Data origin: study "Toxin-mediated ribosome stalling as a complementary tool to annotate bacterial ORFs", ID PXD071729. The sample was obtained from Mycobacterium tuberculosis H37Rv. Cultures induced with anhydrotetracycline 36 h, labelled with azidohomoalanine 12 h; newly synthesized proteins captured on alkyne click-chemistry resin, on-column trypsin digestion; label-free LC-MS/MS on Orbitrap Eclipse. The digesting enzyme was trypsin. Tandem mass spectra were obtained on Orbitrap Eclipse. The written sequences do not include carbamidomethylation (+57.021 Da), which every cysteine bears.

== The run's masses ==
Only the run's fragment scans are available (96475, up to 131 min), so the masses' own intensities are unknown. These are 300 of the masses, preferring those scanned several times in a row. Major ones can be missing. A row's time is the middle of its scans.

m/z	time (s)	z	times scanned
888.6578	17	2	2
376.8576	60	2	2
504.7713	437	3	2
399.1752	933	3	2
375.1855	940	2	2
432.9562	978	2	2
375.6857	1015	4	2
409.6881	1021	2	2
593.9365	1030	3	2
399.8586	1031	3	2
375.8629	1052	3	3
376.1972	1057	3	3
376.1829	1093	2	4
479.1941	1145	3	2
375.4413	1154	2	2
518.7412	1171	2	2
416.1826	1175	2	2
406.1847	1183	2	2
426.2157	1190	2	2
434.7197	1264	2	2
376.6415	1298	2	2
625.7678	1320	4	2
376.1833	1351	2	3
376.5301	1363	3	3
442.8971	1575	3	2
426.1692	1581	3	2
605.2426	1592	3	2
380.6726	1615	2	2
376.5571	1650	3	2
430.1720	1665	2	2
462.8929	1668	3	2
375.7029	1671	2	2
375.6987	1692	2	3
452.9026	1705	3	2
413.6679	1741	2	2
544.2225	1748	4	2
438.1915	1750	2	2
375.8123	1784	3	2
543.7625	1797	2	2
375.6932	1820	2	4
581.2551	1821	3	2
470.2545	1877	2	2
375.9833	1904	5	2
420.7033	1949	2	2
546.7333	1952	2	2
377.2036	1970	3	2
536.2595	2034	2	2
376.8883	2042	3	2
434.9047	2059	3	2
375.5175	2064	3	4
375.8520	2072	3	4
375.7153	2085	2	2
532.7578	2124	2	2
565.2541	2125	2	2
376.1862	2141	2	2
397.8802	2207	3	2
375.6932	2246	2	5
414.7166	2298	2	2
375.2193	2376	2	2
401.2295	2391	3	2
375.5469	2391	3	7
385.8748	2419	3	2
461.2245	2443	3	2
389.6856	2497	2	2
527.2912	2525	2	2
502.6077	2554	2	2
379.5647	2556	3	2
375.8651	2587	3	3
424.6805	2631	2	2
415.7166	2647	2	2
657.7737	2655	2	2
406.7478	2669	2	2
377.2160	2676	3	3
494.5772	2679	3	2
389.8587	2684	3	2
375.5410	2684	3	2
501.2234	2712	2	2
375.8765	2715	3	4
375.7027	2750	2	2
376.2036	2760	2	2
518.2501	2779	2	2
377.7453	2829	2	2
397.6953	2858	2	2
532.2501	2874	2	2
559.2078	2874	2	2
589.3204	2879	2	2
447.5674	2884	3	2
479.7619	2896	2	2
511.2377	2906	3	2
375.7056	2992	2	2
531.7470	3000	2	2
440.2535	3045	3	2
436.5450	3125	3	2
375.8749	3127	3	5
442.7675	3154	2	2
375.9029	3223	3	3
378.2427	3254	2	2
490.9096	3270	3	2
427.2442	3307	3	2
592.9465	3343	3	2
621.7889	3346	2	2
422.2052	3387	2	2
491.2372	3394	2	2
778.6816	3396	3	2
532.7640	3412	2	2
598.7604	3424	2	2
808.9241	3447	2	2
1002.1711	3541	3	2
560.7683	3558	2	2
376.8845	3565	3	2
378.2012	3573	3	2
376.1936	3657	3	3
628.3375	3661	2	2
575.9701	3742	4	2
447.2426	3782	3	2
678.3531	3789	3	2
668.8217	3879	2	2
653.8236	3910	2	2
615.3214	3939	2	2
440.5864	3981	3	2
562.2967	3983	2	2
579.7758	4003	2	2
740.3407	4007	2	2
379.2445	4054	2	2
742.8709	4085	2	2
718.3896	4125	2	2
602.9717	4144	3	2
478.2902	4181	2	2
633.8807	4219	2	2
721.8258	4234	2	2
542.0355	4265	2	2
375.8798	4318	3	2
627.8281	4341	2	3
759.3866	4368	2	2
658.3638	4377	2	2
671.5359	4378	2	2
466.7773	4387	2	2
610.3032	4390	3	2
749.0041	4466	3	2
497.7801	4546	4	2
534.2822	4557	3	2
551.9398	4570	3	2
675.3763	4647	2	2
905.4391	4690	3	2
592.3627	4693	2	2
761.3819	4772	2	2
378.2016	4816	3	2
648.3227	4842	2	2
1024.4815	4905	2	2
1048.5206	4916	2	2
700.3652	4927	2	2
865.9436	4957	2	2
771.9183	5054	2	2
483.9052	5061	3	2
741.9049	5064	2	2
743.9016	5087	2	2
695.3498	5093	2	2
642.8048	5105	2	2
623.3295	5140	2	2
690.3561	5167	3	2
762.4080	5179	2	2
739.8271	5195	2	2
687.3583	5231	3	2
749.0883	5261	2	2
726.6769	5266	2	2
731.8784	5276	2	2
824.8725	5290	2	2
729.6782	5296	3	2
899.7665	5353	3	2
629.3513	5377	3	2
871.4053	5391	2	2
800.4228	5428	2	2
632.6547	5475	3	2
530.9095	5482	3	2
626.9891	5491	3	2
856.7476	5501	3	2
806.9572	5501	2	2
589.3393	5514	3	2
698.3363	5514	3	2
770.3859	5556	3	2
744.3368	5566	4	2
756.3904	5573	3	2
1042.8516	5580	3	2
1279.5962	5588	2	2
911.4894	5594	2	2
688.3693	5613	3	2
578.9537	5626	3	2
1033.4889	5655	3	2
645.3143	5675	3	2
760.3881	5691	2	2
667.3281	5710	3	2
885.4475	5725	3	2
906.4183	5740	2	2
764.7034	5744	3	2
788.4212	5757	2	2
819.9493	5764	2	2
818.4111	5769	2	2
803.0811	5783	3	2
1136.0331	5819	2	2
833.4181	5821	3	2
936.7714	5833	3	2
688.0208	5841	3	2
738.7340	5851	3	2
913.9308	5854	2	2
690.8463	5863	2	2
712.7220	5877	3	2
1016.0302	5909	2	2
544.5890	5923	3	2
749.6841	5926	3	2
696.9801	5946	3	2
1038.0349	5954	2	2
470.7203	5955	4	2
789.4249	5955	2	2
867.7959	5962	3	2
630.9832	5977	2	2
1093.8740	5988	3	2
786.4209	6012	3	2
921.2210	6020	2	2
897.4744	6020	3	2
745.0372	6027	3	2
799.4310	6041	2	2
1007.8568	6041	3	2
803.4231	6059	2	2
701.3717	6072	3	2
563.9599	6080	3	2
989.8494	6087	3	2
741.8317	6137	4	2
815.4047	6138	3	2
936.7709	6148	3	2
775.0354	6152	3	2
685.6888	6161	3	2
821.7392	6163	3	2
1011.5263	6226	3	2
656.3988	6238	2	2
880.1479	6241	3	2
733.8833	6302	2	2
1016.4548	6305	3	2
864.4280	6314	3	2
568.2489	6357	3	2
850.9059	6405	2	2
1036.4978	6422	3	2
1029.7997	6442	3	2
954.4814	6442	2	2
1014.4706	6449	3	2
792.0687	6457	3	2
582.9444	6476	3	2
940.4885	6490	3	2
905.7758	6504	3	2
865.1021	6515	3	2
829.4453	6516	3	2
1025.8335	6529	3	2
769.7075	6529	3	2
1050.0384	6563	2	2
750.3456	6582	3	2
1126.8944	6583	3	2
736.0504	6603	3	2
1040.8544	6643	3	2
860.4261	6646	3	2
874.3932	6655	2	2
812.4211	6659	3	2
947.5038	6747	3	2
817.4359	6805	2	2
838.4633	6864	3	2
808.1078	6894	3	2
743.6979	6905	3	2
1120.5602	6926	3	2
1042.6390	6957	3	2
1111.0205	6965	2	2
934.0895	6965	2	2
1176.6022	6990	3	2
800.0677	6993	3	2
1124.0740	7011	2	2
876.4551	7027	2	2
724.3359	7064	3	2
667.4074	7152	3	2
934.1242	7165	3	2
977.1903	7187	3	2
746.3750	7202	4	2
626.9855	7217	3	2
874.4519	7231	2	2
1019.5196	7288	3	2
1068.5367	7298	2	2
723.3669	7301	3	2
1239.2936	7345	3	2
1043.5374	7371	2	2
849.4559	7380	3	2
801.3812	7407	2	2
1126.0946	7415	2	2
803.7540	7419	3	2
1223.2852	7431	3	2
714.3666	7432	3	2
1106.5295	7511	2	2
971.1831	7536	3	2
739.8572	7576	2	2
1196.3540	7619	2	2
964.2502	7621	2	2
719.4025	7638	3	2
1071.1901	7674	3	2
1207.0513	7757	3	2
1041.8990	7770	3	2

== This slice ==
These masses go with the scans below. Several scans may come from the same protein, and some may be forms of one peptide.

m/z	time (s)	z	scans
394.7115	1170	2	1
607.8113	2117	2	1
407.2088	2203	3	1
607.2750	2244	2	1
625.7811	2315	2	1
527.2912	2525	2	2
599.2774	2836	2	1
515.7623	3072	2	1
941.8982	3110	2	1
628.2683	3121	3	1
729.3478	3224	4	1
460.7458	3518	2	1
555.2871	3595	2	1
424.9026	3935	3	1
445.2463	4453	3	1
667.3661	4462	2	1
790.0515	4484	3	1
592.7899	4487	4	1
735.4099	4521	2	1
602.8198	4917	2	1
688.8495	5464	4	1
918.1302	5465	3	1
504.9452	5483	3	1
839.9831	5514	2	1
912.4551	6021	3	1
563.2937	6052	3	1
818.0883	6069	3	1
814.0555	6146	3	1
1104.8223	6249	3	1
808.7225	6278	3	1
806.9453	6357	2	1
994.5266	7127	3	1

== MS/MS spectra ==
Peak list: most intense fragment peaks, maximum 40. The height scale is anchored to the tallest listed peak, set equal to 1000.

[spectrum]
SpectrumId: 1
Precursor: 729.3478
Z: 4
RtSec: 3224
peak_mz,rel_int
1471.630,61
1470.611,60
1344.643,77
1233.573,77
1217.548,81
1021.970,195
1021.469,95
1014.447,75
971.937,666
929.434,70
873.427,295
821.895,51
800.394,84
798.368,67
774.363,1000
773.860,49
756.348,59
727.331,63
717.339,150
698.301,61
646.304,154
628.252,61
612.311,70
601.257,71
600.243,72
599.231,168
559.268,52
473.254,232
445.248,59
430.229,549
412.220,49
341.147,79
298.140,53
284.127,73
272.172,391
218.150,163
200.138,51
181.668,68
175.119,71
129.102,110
Candidate: KAAAMPTEESEAKPAEEGDVVGASEPDAK 0.90
Peak annotations:
774.363	y8
971.937	b19++
430.229	y4
873.427	y9
473.254	b5
1021.970	b20++ M+1
599.231	internal-PAEEGD
218.150	y2
646.304	y6
717.339	y7
129.102	y1-H2O
1021.469	b20++
800.394	b8
1344.643	b13
929.434	b9
756.348	y8-H2O
298.140	internal-PAE
559.268	y5
200.138	b2
412.220	y4-H2O

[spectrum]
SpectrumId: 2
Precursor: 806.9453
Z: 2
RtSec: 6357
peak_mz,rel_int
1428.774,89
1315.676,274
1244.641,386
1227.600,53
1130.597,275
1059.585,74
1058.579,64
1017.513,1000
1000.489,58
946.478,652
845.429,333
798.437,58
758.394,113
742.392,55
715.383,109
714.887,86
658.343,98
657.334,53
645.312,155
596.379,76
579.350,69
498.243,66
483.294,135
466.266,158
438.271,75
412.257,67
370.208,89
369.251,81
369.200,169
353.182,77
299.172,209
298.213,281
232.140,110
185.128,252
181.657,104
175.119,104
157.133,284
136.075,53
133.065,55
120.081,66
Candidate: AILANLATSLFEHGR 0.99
Peak annotations:
1017.513	y9
946.478	y8
1244.641	y11
845.429	y7
157.133	a2
298.213	b3
1130.597	y10
1315.676	y12
185.128	b2
299.172	internal-LAN
369.200	y3
466.266	b5-NH3
645.312	y5
483.294	b5
758.394	y6
232.140	y2
715.383	y13++ M+1
175.119	y1
658.343	y12++
1428.774	y13
370.208	internal-ANLA
714.887	y13++
369.251	b4
596.379	b6
579.350	b6-NH3
412.257	internal-ILAN
120.081	F immonium
498.243	y4
798.437	precursor-NH3++
1000.489	y9-NH3

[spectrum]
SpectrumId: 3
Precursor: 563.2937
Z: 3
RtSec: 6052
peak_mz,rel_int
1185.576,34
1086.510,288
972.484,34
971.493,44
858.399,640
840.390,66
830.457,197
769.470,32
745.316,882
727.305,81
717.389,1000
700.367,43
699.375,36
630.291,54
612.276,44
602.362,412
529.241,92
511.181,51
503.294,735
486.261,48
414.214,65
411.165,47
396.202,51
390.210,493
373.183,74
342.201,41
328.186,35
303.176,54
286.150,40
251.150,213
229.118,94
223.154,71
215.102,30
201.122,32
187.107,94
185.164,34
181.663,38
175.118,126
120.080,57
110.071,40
Candidate: HLYDTDLLDVLSQR 0.99
Peak annotations:
717.389	y6
745.316	b6
503.294	y4
858.399	b7
390.210	y3
602.362	y5
1086.510	b9
251.150	b2
175.118	y1
229.118	internal-DL
187.107	internal-DV-CO
529.241	b4
727.305	b6-H2O
373.183	y3-NH3
223.154	a2
840.390	b7-H2O
414.214	b3
630.291	b5
303.176	y2
396.202	b3-H2O
612.276	b5-H2O
700.367	y6-NH3
342.201	internal-DLL
110.071	H immonium
286.150	y2-NH3
699.375	y6-H2O
328.186	internal-LDV
1185.576	b10
201.122	internal-LS
215.102	internal-DV

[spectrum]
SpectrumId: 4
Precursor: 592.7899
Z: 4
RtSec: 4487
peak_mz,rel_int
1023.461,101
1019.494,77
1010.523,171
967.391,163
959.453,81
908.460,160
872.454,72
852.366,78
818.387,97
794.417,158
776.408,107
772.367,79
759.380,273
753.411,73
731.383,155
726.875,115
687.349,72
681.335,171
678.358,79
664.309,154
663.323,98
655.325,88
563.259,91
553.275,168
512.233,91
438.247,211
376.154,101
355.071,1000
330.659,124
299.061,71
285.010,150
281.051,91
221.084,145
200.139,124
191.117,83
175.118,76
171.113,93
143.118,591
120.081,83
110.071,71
Candidate: GLMTTIHAYTQDQNLQDGPHK 0.90
Peak annotations:
143.118	a2
438.247	y4
681.335	y6
553.275	y5
908.460	y8
794.417	y7
664.309	y6-NH3
776.408	y7-H2O
663.323	y6-H2O
171.113	b2
191.117	y3++
772.367	y13++
1019.494	y9-NH3
110.071	H immonium

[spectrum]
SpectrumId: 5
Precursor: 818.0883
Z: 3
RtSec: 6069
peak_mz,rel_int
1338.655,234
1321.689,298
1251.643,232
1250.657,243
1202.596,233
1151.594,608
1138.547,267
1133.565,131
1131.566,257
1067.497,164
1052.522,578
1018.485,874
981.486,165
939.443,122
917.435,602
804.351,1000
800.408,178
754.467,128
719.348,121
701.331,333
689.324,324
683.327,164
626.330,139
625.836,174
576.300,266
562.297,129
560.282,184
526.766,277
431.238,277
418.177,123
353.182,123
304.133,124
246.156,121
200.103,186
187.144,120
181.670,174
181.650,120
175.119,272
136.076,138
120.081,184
Candidate: TMALVAEHGAAVVALTIDEEGQAR 0.99
Peak annotations:
804.351	y7
1018.485	y9
1151.594	b12
917.435	y8
1052.522	b11
689.324	y6
1321.689	b14
526.766	b11++
431.238	y4
175.119	y1
576.300	b12++
1131.566	y10
1250.657	b13
1202.596	y11
200.103	internal-QA
560.282	y5
625.836	b13++
981.486	b10
1133.565	b12-H2O
304.133	b3
246.156	y2

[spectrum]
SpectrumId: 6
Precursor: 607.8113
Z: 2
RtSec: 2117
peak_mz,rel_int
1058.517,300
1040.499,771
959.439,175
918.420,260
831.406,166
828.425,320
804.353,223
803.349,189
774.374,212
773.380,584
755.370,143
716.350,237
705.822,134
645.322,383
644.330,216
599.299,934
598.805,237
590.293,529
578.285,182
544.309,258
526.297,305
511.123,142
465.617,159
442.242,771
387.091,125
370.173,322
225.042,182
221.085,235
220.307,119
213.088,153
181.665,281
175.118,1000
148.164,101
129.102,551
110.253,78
Candidate: RVADELGSPDR 0.99
Peak annotations:
175.118	y1
599.299	precursor-NH3++
442.242	b4
1040.499	b10
773.380	y7
370.173	y3-NH3
828.425	b8
1058.517	y10
598.805	precursor-H2O++
644.330	y6
959.439	y9
213.088	internal-PD
755.370	y7-H2O

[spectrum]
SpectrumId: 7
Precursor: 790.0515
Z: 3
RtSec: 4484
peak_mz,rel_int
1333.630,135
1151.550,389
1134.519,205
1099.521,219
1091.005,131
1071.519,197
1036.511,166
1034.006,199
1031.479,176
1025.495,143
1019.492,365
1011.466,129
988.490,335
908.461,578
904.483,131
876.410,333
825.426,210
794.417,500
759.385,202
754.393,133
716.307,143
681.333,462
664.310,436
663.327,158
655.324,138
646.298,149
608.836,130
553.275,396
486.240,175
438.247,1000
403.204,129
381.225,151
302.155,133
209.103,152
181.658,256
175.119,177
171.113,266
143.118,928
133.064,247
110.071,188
Same neutral mass as scan 4, at another charge and at about the same time. Shared peaks include scan 4's b2, y4, y5, y6, y7 and y8.
Candidate: GLMTTIHAYTQDQNLQDGPHK 0.99
Peak annotations:
438.247	y4
143.118	a2
908.461	y8
794.417	y7
681.333	y6
664.310	y6-NH3
553.275	y5
1151.550	y10
1019.492	y9-NH3
988.490	b9
876.410	y15++
171.113	b2
1099.521	y19++
825.426	b8
1134.519	y10-NH3
1034.006	y18++
1071.519	b10-H2O
110.071	H immonium
486.240	b5-H2O
1036.511	y9
663.327	y6-H2O
209.103	internal-HA
381.225	y3
1025.495	y18-NH3++
302.155	b3
754.393	b7
1091.005	y19-NH3++
403.204	b4

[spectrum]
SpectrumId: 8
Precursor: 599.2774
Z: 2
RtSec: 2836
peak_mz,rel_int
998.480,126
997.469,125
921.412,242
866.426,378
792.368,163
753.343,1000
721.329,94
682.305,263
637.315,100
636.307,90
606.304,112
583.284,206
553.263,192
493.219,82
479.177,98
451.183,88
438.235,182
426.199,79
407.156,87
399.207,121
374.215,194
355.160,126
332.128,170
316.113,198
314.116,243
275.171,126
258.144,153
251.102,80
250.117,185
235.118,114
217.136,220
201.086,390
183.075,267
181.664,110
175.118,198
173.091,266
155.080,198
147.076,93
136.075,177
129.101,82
Candidate: EAMIAEDYQK 0.99
Peak annotations:
753.343	y6
201.086	b2
866.426	y7
183.075	b2-H2O
173.091	a2
682.305	y5
314.116	b3-H2O
316.113	internal-AED
553.263	y4
438.235	y3
136.075	Y immonium
332.128	b3
258.144	y2-NH3
998.480	y8 M+1
275.171	y2
997.469	y8
479.177	internal-AEDY
129.101	y1-H2O
Another precursor seems to contribute: NYEADLSACR, 2+, precursor 599.76. Ions: y1 175.118, b3 407.156, y4 493.219, y5 606.304, y6 721.329, y7 792.368, y8 921.412

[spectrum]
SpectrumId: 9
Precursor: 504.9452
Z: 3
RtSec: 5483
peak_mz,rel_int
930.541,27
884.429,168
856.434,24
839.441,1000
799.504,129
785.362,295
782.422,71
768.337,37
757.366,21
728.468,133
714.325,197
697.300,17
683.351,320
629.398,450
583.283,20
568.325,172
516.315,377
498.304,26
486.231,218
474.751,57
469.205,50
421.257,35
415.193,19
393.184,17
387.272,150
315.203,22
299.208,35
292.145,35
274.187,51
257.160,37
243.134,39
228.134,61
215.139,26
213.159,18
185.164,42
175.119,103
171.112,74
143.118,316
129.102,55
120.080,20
Candidate: KGDNAPMAVIELVR 0.99
Peak annotations:
629.398	y5
516.315	y4
785.362	b8
486.231	b5
714.325	b7
884.429	b9
387.272	y3
728.468	y6
799.504	y7
175.119	y1
274.187	y2
469.205	b5-NH3
185.164	internal-VI-CO
243.134	internal-IE
257.160	y2-NH3
768.337	b8-NH3
292.145	b6++
930.541	y8
215.139	internal-IE-CO
498.304	y4-H2O
856.434	a9
315.203	y5++
757.366	a8
583.283	b6
415.193	b4
213.159	internal-VI
697.300	b7-NH3
393.184	b8++
Another precursor seems to contribute: AVGVDFFVR, 2+, precursor 505.28. Ions: b2 171.112, b3 228.134, y3 421.257, y4 568.325, y5 683.351, y6 782.422, y7 839.441

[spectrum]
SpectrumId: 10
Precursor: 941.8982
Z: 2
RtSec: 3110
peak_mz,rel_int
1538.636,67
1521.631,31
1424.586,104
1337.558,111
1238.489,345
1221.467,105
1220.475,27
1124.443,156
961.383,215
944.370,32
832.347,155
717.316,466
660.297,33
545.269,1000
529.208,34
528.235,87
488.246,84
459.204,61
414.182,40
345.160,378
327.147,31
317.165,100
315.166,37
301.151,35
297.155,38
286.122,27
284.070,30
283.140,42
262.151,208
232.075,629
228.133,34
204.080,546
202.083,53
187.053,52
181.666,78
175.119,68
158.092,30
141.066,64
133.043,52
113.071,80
Candidate: CAINSVNYEDGDGPESR 0.99
Peak annotations:
545.269	y5
232.075	b2
204.080	a2
717.316	y7
345.160	b3
1238.489	y11
961.383	y9
262.151	y2
1124.443	y10
832.347	y8
1337.558	y12
1221.467	y11-NH3
1424.586	y13
317.165	a3
528.235	y5-NH3
488.246	y4
175.119	y1
1538.636	y14
459.204	b4
202.083	internal-NS
133.043	a1
283.140	internal-NSV-H2O
297.155	internal-INS-H2O
315.166	internal-INS
301.151	internal-NSV
529.208	b5-NH3
228.133	internal-IN
660.297	y6
944.370	y9-NH3
327.147	b3-H2O
158.092	y1-NH3
1220.475	y11-H2O

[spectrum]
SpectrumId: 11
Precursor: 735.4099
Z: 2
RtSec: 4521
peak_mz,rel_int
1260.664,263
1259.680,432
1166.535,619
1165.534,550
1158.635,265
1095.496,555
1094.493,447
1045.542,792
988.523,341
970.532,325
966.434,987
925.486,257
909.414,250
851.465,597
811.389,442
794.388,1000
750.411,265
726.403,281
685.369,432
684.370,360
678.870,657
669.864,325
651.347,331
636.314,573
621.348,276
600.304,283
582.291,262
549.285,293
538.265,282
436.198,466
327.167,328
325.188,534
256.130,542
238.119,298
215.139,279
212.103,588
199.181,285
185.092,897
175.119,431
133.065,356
Candidate: LPTLGHTEYAVIR 0.99
Peak annotations:
1045.542	y9
678.870	y12++
851.465	y7
1259.680	y11
175.119	y1
988.523	y8
669.864	y12-H2O++
726.403	precursor-H2O++
750.411	y6
1158.635	y10
Another precursor seems to contribute: TTAPSAAPNILAQGDGTSITCR, 3+, precursor 734.70. Ions: y3 436.198, y4 549.285, b7 600.304, y5 636.314, y7 794.388, y8 909.414, y9 966.434, y10 1094.493, y11 1165.534

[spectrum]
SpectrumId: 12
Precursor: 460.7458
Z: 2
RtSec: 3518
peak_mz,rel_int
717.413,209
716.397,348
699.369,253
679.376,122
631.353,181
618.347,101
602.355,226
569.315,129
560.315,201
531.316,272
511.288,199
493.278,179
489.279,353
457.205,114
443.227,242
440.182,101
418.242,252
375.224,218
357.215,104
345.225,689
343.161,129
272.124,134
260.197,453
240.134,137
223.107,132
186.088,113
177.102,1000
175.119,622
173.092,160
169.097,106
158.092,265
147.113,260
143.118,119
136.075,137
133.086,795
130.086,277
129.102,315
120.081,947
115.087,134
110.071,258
Candidate: GFNAGVDIK 0.99
Peak annotations:
177.102	a2
120.081	F immonium
260.197	y2
716.397	y7
129.102	y1-H2O
130.086	y1-NH3
531.316	y5
147.113	y1
699.369	y7-NH3
602.355	y6
375.224	y3
272.124	internal-GVD
343.161	internal-AGVD
357.215	y3-H2O
Another precursor seems to contribute: APAATVPAAAAAAATR, 3+, precursor 460.93. Ions: b2 169.097, y1 175.119, b3 240.134, y4 418.242, y5 489.279, b6 511.288, y6 560.315, y7 631.353, b8 679.376

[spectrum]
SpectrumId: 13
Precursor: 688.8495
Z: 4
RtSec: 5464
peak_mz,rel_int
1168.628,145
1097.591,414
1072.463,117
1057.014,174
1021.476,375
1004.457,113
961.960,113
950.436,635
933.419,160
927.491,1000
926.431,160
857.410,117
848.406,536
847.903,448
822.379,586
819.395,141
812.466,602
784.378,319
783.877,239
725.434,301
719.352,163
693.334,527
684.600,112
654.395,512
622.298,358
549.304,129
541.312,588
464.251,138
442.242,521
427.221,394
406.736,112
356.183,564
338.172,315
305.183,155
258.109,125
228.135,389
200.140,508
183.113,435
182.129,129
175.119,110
Candidate: QVLNSVFLHECQEAGLDSAIVHASK 0.90
Peak annotations:
927.491	y9
812.466	y8
541.312	y5
848.406	b15-H2O++ M+1
442.242	y4
654.395	y6
200.140	a2
847.903	b15-H2O++
1097.591	y11
228.135	b2
784.378	b13-H2O++ M+1
725.434	y7
783.877	b13-H2O++
719.352	b12-H2O++
926.431	y17++
305.183	y3
1168.628	y12
819.395	b14-H2O++
464.251	y9++
549.304	y11++
258.109	internal-QE
961.960	b17-H2O++
406.736	y8++
684.600	precursor-NH3++++

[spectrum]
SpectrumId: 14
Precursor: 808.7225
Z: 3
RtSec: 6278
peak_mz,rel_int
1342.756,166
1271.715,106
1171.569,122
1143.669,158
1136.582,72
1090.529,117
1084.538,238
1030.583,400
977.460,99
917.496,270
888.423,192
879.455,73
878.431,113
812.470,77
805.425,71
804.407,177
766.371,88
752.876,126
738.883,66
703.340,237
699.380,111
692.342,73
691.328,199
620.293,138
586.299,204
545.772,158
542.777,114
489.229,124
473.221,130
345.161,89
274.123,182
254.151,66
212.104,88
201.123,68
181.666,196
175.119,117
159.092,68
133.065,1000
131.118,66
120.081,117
Candidate: VMVGDGAMGTQLQAADLTLDDFR 0.60
Peak annotations:
489.229	y8-NH3++
175.119	y1
120.081	F immonium
977.460	y8-NH3
766.371	y6
879.455	y7

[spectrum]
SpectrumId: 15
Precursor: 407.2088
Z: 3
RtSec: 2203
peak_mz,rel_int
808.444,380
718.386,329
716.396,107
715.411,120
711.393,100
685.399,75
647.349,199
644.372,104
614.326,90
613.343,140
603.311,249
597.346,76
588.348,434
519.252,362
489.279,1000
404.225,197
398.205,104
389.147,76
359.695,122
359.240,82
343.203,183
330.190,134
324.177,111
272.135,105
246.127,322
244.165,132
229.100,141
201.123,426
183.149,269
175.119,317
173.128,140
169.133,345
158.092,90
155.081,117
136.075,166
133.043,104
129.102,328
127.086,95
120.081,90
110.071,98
Candidate: CLDIAKDQTR 0.99
Peak annotations:
519.252	y4
718.386	y6
246.127	a2
175.119	y1
647.349	y5
404.225	y3
359.695	y6++
324.177	y5++
133.043	a1
158.092	y1-NH3
389.147	b3
Another precursor seems to contribute: LATQPNTHALR, 3+, precursor 407.90. Ions: y3 359.240, y5 597.346, y6 711.393, y7 808.444

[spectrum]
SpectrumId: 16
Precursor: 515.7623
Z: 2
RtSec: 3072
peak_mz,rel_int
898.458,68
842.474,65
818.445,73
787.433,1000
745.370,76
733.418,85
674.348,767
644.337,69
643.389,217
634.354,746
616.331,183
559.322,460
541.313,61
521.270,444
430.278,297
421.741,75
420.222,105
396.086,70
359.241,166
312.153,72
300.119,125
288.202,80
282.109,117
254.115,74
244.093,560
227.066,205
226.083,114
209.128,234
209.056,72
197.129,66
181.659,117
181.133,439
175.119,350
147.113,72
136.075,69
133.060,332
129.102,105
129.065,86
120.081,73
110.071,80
Candidate: DQLDEAALR 0.99
Peak annotations:
787.433	y7
674.348	y6
244.093	b2
559.322	y5
175.119	y1
430.278	y4
227.066	b2-NH3
359.241	y3
226.083	b2-H2O
288.202	y2
898.458	y8-NH3
541.313	y5-H2O

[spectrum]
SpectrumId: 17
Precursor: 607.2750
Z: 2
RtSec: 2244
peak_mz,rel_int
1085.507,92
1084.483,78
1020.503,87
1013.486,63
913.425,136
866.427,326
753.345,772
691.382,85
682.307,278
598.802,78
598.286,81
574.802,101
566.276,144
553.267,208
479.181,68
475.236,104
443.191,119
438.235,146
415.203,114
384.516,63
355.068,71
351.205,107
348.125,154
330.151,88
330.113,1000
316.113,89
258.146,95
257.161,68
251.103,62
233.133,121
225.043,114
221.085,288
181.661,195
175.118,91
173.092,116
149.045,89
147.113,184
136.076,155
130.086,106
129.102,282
Relative to scan 8, this peptide measures about 16.00 Da heavier. Recurring here: scan 8's y3, y4, y5, y6 and y7. Moved by the same mass: scan 8's b3 to 348.125.
Candidate: EAM[Oxidation]IAEDYQK 0.99
Peak annotations:
330.113	b3-H2O
753.345	y6
866.427	y7
129.102	y1-H2O
682.307	y5
553.267	y4
147.113	y1
136.076	Y immonium
348.125	b3
438.235	y3
443.191	b4-H2O
173.092	a2
130.086	y1-NH3
258.146	y2-NH3
316.113	internal-AED
1020.503	y9-CH4SO
479.181	internal-AEDY
257.161	y2-H2O

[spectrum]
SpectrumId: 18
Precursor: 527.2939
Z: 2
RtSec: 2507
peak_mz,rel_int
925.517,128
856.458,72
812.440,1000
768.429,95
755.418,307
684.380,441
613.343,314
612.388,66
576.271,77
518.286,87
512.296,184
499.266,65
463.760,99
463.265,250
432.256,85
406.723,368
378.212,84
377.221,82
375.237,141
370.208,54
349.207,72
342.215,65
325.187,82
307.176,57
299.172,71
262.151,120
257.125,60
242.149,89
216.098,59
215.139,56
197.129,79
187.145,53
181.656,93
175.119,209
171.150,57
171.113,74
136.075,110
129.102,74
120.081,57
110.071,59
Candidate: GALGAATHLSR 0.99
Peak annotations:
812.440	y8
684.380	y6
406.723	y8++
613.343	y5
755.418	y7
463.265	y9++
175.119	y1
512.296	y4
375.237	y3
925.517	y9
262.151	y2
242.149	b3
518.286	precursor-H2O++
378.212	y7++
171.113	internal-LG
299.172	b4
342.215	a5
110.071	H immonium
307.176	y5++
370.208	b5

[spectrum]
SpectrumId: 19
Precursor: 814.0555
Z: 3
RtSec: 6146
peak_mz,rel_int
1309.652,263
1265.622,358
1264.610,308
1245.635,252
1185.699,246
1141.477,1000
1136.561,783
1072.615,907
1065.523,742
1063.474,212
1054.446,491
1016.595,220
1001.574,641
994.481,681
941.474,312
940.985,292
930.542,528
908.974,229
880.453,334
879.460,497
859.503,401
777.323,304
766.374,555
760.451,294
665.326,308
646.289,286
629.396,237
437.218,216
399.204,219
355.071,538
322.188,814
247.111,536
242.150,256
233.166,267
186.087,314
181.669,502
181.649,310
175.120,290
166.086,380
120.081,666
Candidate: VM[Oxidation]VGDGAMGTQLQAADLTLDDFR 0.99
Peak annotations:
322.188	y2
1136.561	y10
1065.523	y9
994.481	y8
120.081	F immonium
766.374	y6
247.111	b2
879.460	y7
1265.622	y11 M+1
1264.610	y11
665.326	y5
777.323	b8
175.120	y1
646.289	b7
242.150	internal-QL
437.218	y3
Another precursor seems to contribute: LDSQLAAAVMGIQAIK, 2+, precursor 814.96. Ions: y6 629.396, y8 859.503, y9 930.542, y11 1072.615, y12 1185.699

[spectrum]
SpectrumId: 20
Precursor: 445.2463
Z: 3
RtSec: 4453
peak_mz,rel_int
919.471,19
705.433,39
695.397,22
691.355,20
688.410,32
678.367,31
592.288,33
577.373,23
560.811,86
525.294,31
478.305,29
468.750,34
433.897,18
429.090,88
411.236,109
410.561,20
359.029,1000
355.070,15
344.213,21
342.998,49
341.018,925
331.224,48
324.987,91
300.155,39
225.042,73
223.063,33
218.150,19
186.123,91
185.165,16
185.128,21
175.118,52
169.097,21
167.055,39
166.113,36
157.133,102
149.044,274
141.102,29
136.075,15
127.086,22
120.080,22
Candidate: NVALDLVYDRR 0.99
Peak annotations:
411.236	y6++
186.123	a2
560.811	y9++
175.118	y1
331.224	y2
166.113	y2++
468.750	y7++
592.288	y4-NH3
525.294	y8++
691.355	y5-NH3
919.471	y7-NH3
136.075	Y immonium

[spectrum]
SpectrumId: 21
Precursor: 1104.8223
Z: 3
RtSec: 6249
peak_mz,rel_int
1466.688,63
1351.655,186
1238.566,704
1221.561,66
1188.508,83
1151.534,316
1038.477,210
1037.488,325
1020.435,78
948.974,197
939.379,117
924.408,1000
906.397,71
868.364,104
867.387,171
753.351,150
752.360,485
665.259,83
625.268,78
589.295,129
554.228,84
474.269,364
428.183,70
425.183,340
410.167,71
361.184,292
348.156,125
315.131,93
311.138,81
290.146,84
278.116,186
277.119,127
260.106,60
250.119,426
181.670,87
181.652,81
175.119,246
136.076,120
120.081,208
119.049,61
Candidate: NYFEAGADAVETNTFGCNLSNLGDYDIADR 0.99
Peak annotations:
924.408	y8
1238.566	y11
752.360	y6
250.119	a2
474.269	y4
425.183	b3
1037.488	y9
1151.534	y10
361.184	y3
175.119	y1
120.081	F immonium
1351.655	y12
278.116	b2
867.387	y7
589.295	y5
277.119	internal-FE
348.156	internal-FEA
136.076	Y immonium
939.379	b9
315.131	internal-AGAD
554.228	b4
290.146	y2
665.259	b6-NH3
311.138	internal-YF
1020.435	b10-H2O
625.268	b5
906.397	y8-H2O
260.106	b2-H2O

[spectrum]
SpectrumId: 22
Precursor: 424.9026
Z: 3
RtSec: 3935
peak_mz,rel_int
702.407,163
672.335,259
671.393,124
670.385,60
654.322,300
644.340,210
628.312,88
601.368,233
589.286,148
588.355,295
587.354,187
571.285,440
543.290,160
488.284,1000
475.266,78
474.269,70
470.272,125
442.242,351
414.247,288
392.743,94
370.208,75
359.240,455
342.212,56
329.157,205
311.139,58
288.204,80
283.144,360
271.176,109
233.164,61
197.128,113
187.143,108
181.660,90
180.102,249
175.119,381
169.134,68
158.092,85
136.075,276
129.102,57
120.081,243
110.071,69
Candidate: RDGIETIEAIR 0.99
Peak annotations:
488.284	y4
359.240	y3
571.285	b5
175.119	y1
442.242	b4
654.322	b6-H2O
414.247	a4
672.335	b6
601.368	y5
644.340	a6
329.157	b3
543.290	a5
470.272	y4-H2O
271.176	y2-NH3
158.092	y1-NH3
288.204	y2
342.212	y3-NH3

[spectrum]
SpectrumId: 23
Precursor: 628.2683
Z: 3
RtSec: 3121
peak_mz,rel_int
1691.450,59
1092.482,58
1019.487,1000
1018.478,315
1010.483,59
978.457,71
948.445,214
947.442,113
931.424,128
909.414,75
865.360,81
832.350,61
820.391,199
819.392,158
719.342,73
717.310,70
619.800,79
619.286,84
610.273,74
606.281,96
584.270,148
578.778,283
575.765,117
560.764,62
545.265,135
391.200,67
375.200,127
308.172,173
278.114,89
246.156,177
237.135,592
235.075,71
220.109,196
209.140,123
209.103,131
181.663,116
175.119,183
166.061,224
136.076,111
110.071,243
The same neutral mass as scan 10, at another charge and at about the same time. Recurring here: that scan's y1, y5, y7 and y8.
Candidate: CAINSVNYEDGDGPESR 0.90
Peak annotations:
175.119	y1
545.265	y5
136.076	Y immonium
717.310	y7
391.200	y3
832.350	y8

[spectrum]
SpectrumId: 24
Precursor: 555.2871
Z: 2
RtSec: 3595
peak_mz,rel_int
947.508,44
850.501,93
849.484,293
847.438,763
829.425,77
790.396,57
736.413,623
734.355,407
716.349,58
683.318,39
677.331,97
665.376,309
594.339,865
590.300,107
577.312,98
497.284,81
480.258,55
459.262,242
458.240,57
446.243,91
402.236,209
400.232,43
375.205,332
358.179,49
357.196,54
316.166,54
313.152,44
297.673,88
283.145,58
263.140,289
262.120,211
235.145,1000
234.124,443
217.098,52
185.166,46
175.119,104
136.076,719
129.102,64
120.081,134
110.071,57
Candidate: YVLGSMGPGTK 0.99
Peak annotations:
235.145	a2
847.438	y9
136.076	Y immonium
734.355	y8
263.140	b2
459.262	y5
402.236	y4
590.300	y6
677.331	y7
829.425	y9-H2O
129.102	y1-H2O
716.349	y8-H2O
313.152	internal-GPGT
Another precursor seems to contribute: NFLAAPPPQR, 2+, precursor 555.81. Ions: y1 175.119, b2 262.120, b3 375.205, y3 400.232, b4 446.243, y4 497.284, y5 594.339, y6 665.376, y7 736.413

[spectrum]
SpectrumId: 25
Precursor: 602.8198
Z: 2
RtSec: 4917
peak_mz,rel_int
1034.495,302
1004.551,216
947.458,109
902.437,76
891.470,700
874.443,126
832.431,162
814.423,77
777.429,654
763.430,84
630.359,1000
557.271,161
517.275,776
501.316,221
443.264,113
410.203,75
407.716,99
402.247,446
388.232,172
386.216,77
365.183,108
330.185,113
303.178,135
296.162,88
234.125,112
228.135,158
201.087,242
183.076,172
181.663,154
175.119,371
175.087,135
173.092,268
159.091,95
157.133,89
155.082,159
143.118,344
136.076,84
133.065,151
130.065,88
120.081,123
Candidate: EALNFIDVQR 0.99
Peak annotations:
630.359	y5
517.275	y4
891.470	y7
777.429	y6
402.247	y3
175.119	y1
173.092	a2
201.087	b2
1004.551	y8
183.076	b2-H2O
557.271	b5-H2O
228.135	internal-LN
303.178	y2
874.443	y7-NH3
120.081	F immonium
296.162	b3-H2O
410.203	b4-H2O

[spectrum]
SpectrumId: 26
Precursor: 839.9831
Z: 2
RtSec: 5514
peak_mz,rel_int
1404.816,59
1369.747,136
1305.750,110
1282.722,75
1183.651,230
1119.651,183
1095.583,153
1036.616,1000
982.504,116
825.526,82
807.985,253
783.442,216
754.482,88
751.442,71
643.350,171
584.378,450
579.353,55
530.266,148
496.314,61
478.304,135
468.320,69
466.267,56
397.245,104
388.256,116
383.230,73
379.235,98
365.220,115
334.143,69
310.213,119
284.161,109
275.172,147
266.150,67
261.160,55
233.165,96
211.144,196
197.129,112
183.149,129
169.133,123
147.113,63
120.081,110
Candidate: IPVSVM[Oxidation]PNAGLPVLGAK 0.99
Peak annotations:
1036.616	y11
584.378	y6
807.985	precursor-CH4SO++
1183.651	y12
783.442	y16++
211.144	b2
1119.651	y12-CH4SO
643.350	b6
1095.583	b11
530.266	internal-PVSVM[Oxidation]
275.172	y3
1369.747	y14
478.304	b5-H2O
183.149	a2
169.133	internal-PV-CO
310.213	b3
982.504	b10
388.256	y4
197.129	internal-PV
1305.750	y14-CH4SO
284.161	internal-PVS
397.245	b4
379.235	b4-H2O
754.482	y8
825.526	y9
1282.722	y13
383.230	internal-PVSV
751.442	y16-CH4SO++
334.143	internal-SVM[Oxidation]
468.320	a5
266.150	internal-PVS-H2O
147.113	y1
496.314	b5
1404.816	y15-CH4SO
579.353	b6-CH4SO

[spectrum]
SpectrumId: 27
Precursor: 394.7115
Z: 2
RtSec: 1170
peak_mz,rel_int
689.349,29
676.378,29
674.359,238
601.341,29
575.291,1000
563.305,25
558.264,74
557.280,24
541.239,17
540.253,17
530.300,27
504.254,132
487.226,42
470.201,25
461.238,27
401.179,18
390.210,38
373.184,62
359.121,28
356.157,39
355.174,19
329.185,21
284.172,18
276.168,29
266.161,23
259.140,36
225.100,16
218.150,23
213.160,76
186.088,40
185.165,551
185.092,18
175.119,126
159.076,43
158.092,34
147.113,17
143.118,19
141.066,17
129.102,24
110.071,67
Candidate: VIDDQAK 0.98
Peak annotations:
185.165	a2
213.160	b2
689.349	y6
359.121	internal-DDQ
461.238	y4
129.102	y1-H2O
218.150	y2
329.185	y3-NH3
147.113	y1
Another precursor seems to contribute: LVANNTR, 2+, precursor 394.22. Ions: y1 175.119, y2 276.168, y3 390.210, y4 504.254, y5 575.291, y6 674.359

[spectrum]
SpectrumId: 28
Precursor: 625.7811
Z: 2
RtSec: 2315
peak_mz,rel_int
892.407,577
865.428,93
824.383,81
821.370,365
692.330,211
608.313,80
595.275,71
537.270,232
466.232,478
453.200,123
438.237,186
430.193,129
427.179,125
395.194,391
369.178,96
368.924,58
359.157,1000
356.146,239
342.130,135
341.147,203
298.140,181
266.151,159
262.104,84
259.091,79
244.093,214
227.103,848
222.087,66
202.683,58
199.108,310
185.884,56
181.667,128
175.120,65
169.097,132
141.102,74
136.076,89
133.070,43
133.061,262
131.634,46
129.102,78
Candidate: APEEPPAEAPEN 0.99
Peak annotations:
359.157	y3
227.103	internal-PE
892.407	b9
466.232	internal-PPAEA
395.194	internal-EPPA
821.370	b8
199.108	internal-PE-CO
133.061	y1
356.146	internal-PEE
244.093	y2-H2O
692.330	b7
341.147	y3-H2O
298.140	b3
266.151	internal-PPA
342.130	y3-NH3
169.097	b2
430.193	y4
427.179	b4
453.200	internal-PEEP
369.178	internal-PAEA
262.104	y2
824.383	y8
259.091	internal-EE
141.102	a2
595.275	internal-PAEAPE

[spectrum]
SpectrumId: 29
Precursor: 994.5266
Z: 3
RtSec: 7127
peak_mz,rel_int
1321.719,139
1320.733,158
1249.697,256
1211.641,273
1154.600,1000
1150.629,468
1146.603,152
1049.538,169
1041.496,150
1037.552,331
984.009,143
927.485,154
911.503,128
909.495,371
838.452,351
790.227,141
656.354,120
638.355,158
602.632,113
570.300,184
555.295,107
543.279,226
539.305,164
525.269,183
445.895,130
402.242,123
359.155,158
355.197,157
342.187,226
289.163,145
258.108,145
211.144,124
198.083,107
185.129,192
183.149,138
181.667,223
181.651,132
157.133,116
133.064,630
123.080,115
Candidate: LATSSTLPIMLDSTETAVLQAGLEHLGGR 0.99
Peak annotations:
1154.600	y22++
1150.629	y11
909.495	y9
838.452	y8
1037.552	y10
1249.697	y12
342.187	internal-PIM
543.279	b6-H2O
185.129	b2
1049.538	y20++
539.305	y5
1320.733	y13
355.197	b4-H2O
927.485	y18++
289.163	y3
984.009	y19++
183.149	internal-LP-CO
211.144	internal-LP
402.242	y4
656.354	b7-H2O
157.133	a2

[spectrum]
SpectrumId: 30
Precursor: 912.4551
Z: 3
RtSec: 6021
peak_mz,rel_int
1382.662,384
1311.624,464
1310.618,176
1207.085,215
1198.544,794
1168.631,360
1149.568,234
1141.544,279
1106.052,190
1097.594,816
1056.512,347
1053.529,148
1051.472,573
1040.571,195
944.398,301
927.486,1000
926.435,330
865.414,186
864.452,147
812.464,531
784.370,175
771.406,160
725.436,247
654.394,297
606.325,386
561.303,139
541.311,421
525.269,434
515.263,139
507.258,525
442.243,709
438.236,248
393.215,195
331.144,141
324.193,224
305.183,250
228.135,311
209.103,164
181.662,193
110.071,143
Relative to scan 13, this peptide measures about 17.03 Da lighter. The peaks in common include that scan's y5, y6, y7, y8, y9, y11, y12 and y17++.
Candidate: [Gln->pyro-Glu]-QVLNSVFLHECQEAGLDSAIVHASK 0.99
Peak annotations:
927.486	y9
1097.594	y11
442.243	y4
812.464	y8
507.258	b5-H2O
525.269	b5
541.311	y5
606.325	b6-H2O
1168.631	y12
1056.512	y19++
926.435	y17++
228.135	internal-LN
654.394	y6
305.183	y3
438.236	b4
725.436	y7
1149.568	y21++
324.193	b3
1207.085	b22-H2O++
1040.571	y10
1106.052	y20++
1310.618	b11
784.370	b13++
209.103	internal-HA
771.406	b7
110.071	H immonium
Another precursor seems to contribute: AMGAIALFGESYPDEVR, 2+, precursor 913.44. Ions: b4 331.144, b6 515.263, y9 1051.472, y10 1198.544, y11 1311.624, y12 1382.662

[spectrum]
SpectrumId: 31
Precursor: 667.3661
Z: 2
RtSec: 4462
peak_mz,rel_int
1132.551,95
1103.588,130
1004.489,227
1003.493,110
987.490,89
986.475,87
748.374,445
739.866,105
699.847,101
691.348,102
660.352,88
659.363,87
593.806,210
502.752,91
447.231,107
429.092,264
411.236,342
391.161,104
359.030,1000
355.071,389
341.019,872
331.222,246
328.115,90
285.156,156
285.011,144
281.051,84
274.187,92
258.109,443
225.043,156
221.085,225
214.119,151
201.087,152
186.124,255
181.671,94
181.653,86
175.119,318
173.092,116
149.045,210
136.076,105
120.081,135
Same neutral mass as scan 20, in a different charge state and at about the same time. Shared peaks include that scan's y1, y2 and y6++.
Candidate: NVALDLVYDRR 0.99
Peak annotations:
411.236	y6++
175.119	y1
186.124	a2
331.222	y2
285.156	b3
214.119	b2
1103.588	y9-NH3
136.076	Y immonium
691.348	y5-NH3

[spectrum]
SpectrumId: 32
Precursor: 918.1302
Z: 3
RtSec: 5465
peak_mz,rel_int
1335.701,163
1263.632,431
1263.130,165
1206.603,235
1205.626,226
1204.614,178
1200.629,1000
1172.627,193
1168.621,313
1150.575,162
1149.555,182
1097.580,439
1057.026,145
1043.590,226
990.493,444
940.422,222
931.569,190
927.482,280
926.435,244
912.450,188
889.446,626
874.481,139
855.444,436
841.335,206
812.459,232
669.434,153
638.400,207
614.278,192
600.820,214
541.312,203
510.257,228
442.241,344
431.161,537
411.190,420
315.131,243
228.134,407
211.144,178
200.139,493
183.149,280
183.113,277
Same neutral mass as scan 13, in a different charge state and at about the same time. Recurring here: that scan's b2, y4, y5, y8, y9, y11, y12 and y17++.
Candidate: QVLNSVFLHECQEAGLDSAIVHASK 0.90
Peak annotations:
200.139	a2
1097.580	y11
1263.632	y23++ M+1
228.134	b2
442.241	y4
1168.621	y12
927.482	y9
926.435	y17++
1206.603	y22++
812.459	y8
541.312	y5
912.450	precursor-NH3+++
1149.555	y21++
1263.130	y23++
1150.575	b10-NH3
Another precursor seems to contribute: ANEVEAPM[Oxidation]ADPPTDVPITPCELTAAK, 3+, precursor 918.44. Ions: b3 315.131, b6 614.278, y8 889.446, y9 990.493, y11 1200.629

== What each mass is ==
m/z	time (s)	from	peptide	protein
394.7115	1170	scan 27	VIDDQAK	gap
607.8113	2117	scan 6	RVADELGSPDR	metH
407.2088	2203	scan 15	CLDIAKDQTR	metH
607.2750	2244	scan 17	EAM[Oxidation]IAEDYQK	metH
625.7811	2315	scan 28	APEEPPAEAPEN	rplQ
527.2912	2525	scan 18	GALGAATHLSR	echA20
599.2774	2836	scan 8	EAMIAEDYQK	metH
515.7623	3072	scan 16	DQLDEAALR	echA20
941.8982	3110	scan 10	CAINSVNYEDGDGPESR	metH
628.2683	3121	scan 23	CAINSVNYEDGDGPESR	metH
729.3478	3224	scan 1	KAAAMPTEESEAKPAEEGDVVGASEPDAK	rplQ
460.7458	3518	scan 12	GFNAGVDIK	echA20
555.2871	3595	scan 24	YVLGSMGPGTK	metH
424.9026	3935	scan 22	RDGIETIEAIR	metH
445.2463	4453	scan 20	NVALDLVYDRR	metH
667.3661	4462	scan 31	NVALDLVYDRR	metH
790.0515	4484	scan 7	GLMTTIHAYTQDQNLQDGPHK	gap
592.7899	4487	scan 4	GLMTTIHAYTQDQNLQDGPHK	gap
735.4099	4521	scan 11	LPTLGHTEYAVIR	metH
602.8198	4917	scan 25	EALNFIDVQR	echA20
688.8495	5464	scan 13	QVLNSVFLHECQEAGLDSAIVHASK	metH
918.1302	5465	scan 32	QVLNSVFLHECQEAGLDSAIVHASK	metH
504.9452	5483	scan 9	KGDNAPMAVIELVR	rplQ
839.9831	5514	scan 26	IPVSVM[Oxidation]PNAGLPVLGAK	metH
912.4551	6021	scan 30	[Gln->pyro-Glu]-QVLNSVFLHECQEAGLDSAIVHASK	metH
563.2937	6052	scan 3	HLYDTDLLDVLSQR	metH
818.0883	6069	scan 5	TMALVAEHGAAVVALTIDEEGQAR	metH
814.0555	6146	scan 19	VM[Oxidation]VGDGAMGTQLQAADLTLDDFR	metH
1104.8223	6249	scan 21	NYFEAGADAVETNTFGCNLSNLGDYDIADR	metH
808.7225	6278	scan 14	VMVGDGAMGTQLQAADLTLDDFR (uncertain)	metH, if the peptide is right
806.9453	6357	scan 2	AILANLATSLFEHGR	rplQ
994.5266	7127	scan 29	LATSSTLPIMLDSTETAVLQAGLEHLGGR	metH

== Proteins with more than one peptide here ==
- Scans 1, 2, 9 and 28: 4 peptides of Large ribosomal subunit protein bL17 (rplQ, P9WHD3). These scans cover residues 19-33, 104-117 and 140-180 of its 180 residues.
- Scans 3, 5, 6, 8, 10, 11, 13, 15, 17, 19, 20, 21, 22, 23, 24, 26, 29, 30, 31 and 32: 15 peptides of Methionine synthase (metH, O33259). These scans cover residues 7-43, 66-95, 109-119, 122-145, 251-267, 360-379, 407-452, 456-479, 524-534, 562-586 and 599-609 of its 1192 residues. Scan 14 may belong here too.
- Scans 4, 7 and 27: 2 peptides of Glyceraldehyde-3-phosphate dehydrogenase (gap, P9WN83). These scans cover residues 179-199 and 307-313 of its 339 residues.
- Scans 12, 16, 18 and 25: 4 peptides of (7aS)-7a-methyl-1,5-dioxo-2,3,5,6,7,7a-hexahydro-1H-indene-carboxyl-CoA hydrolase (echA20, I6Y3U6). These scans cover residues 57-65, 135-145, 180-188 and 206-215 of its 247 residues.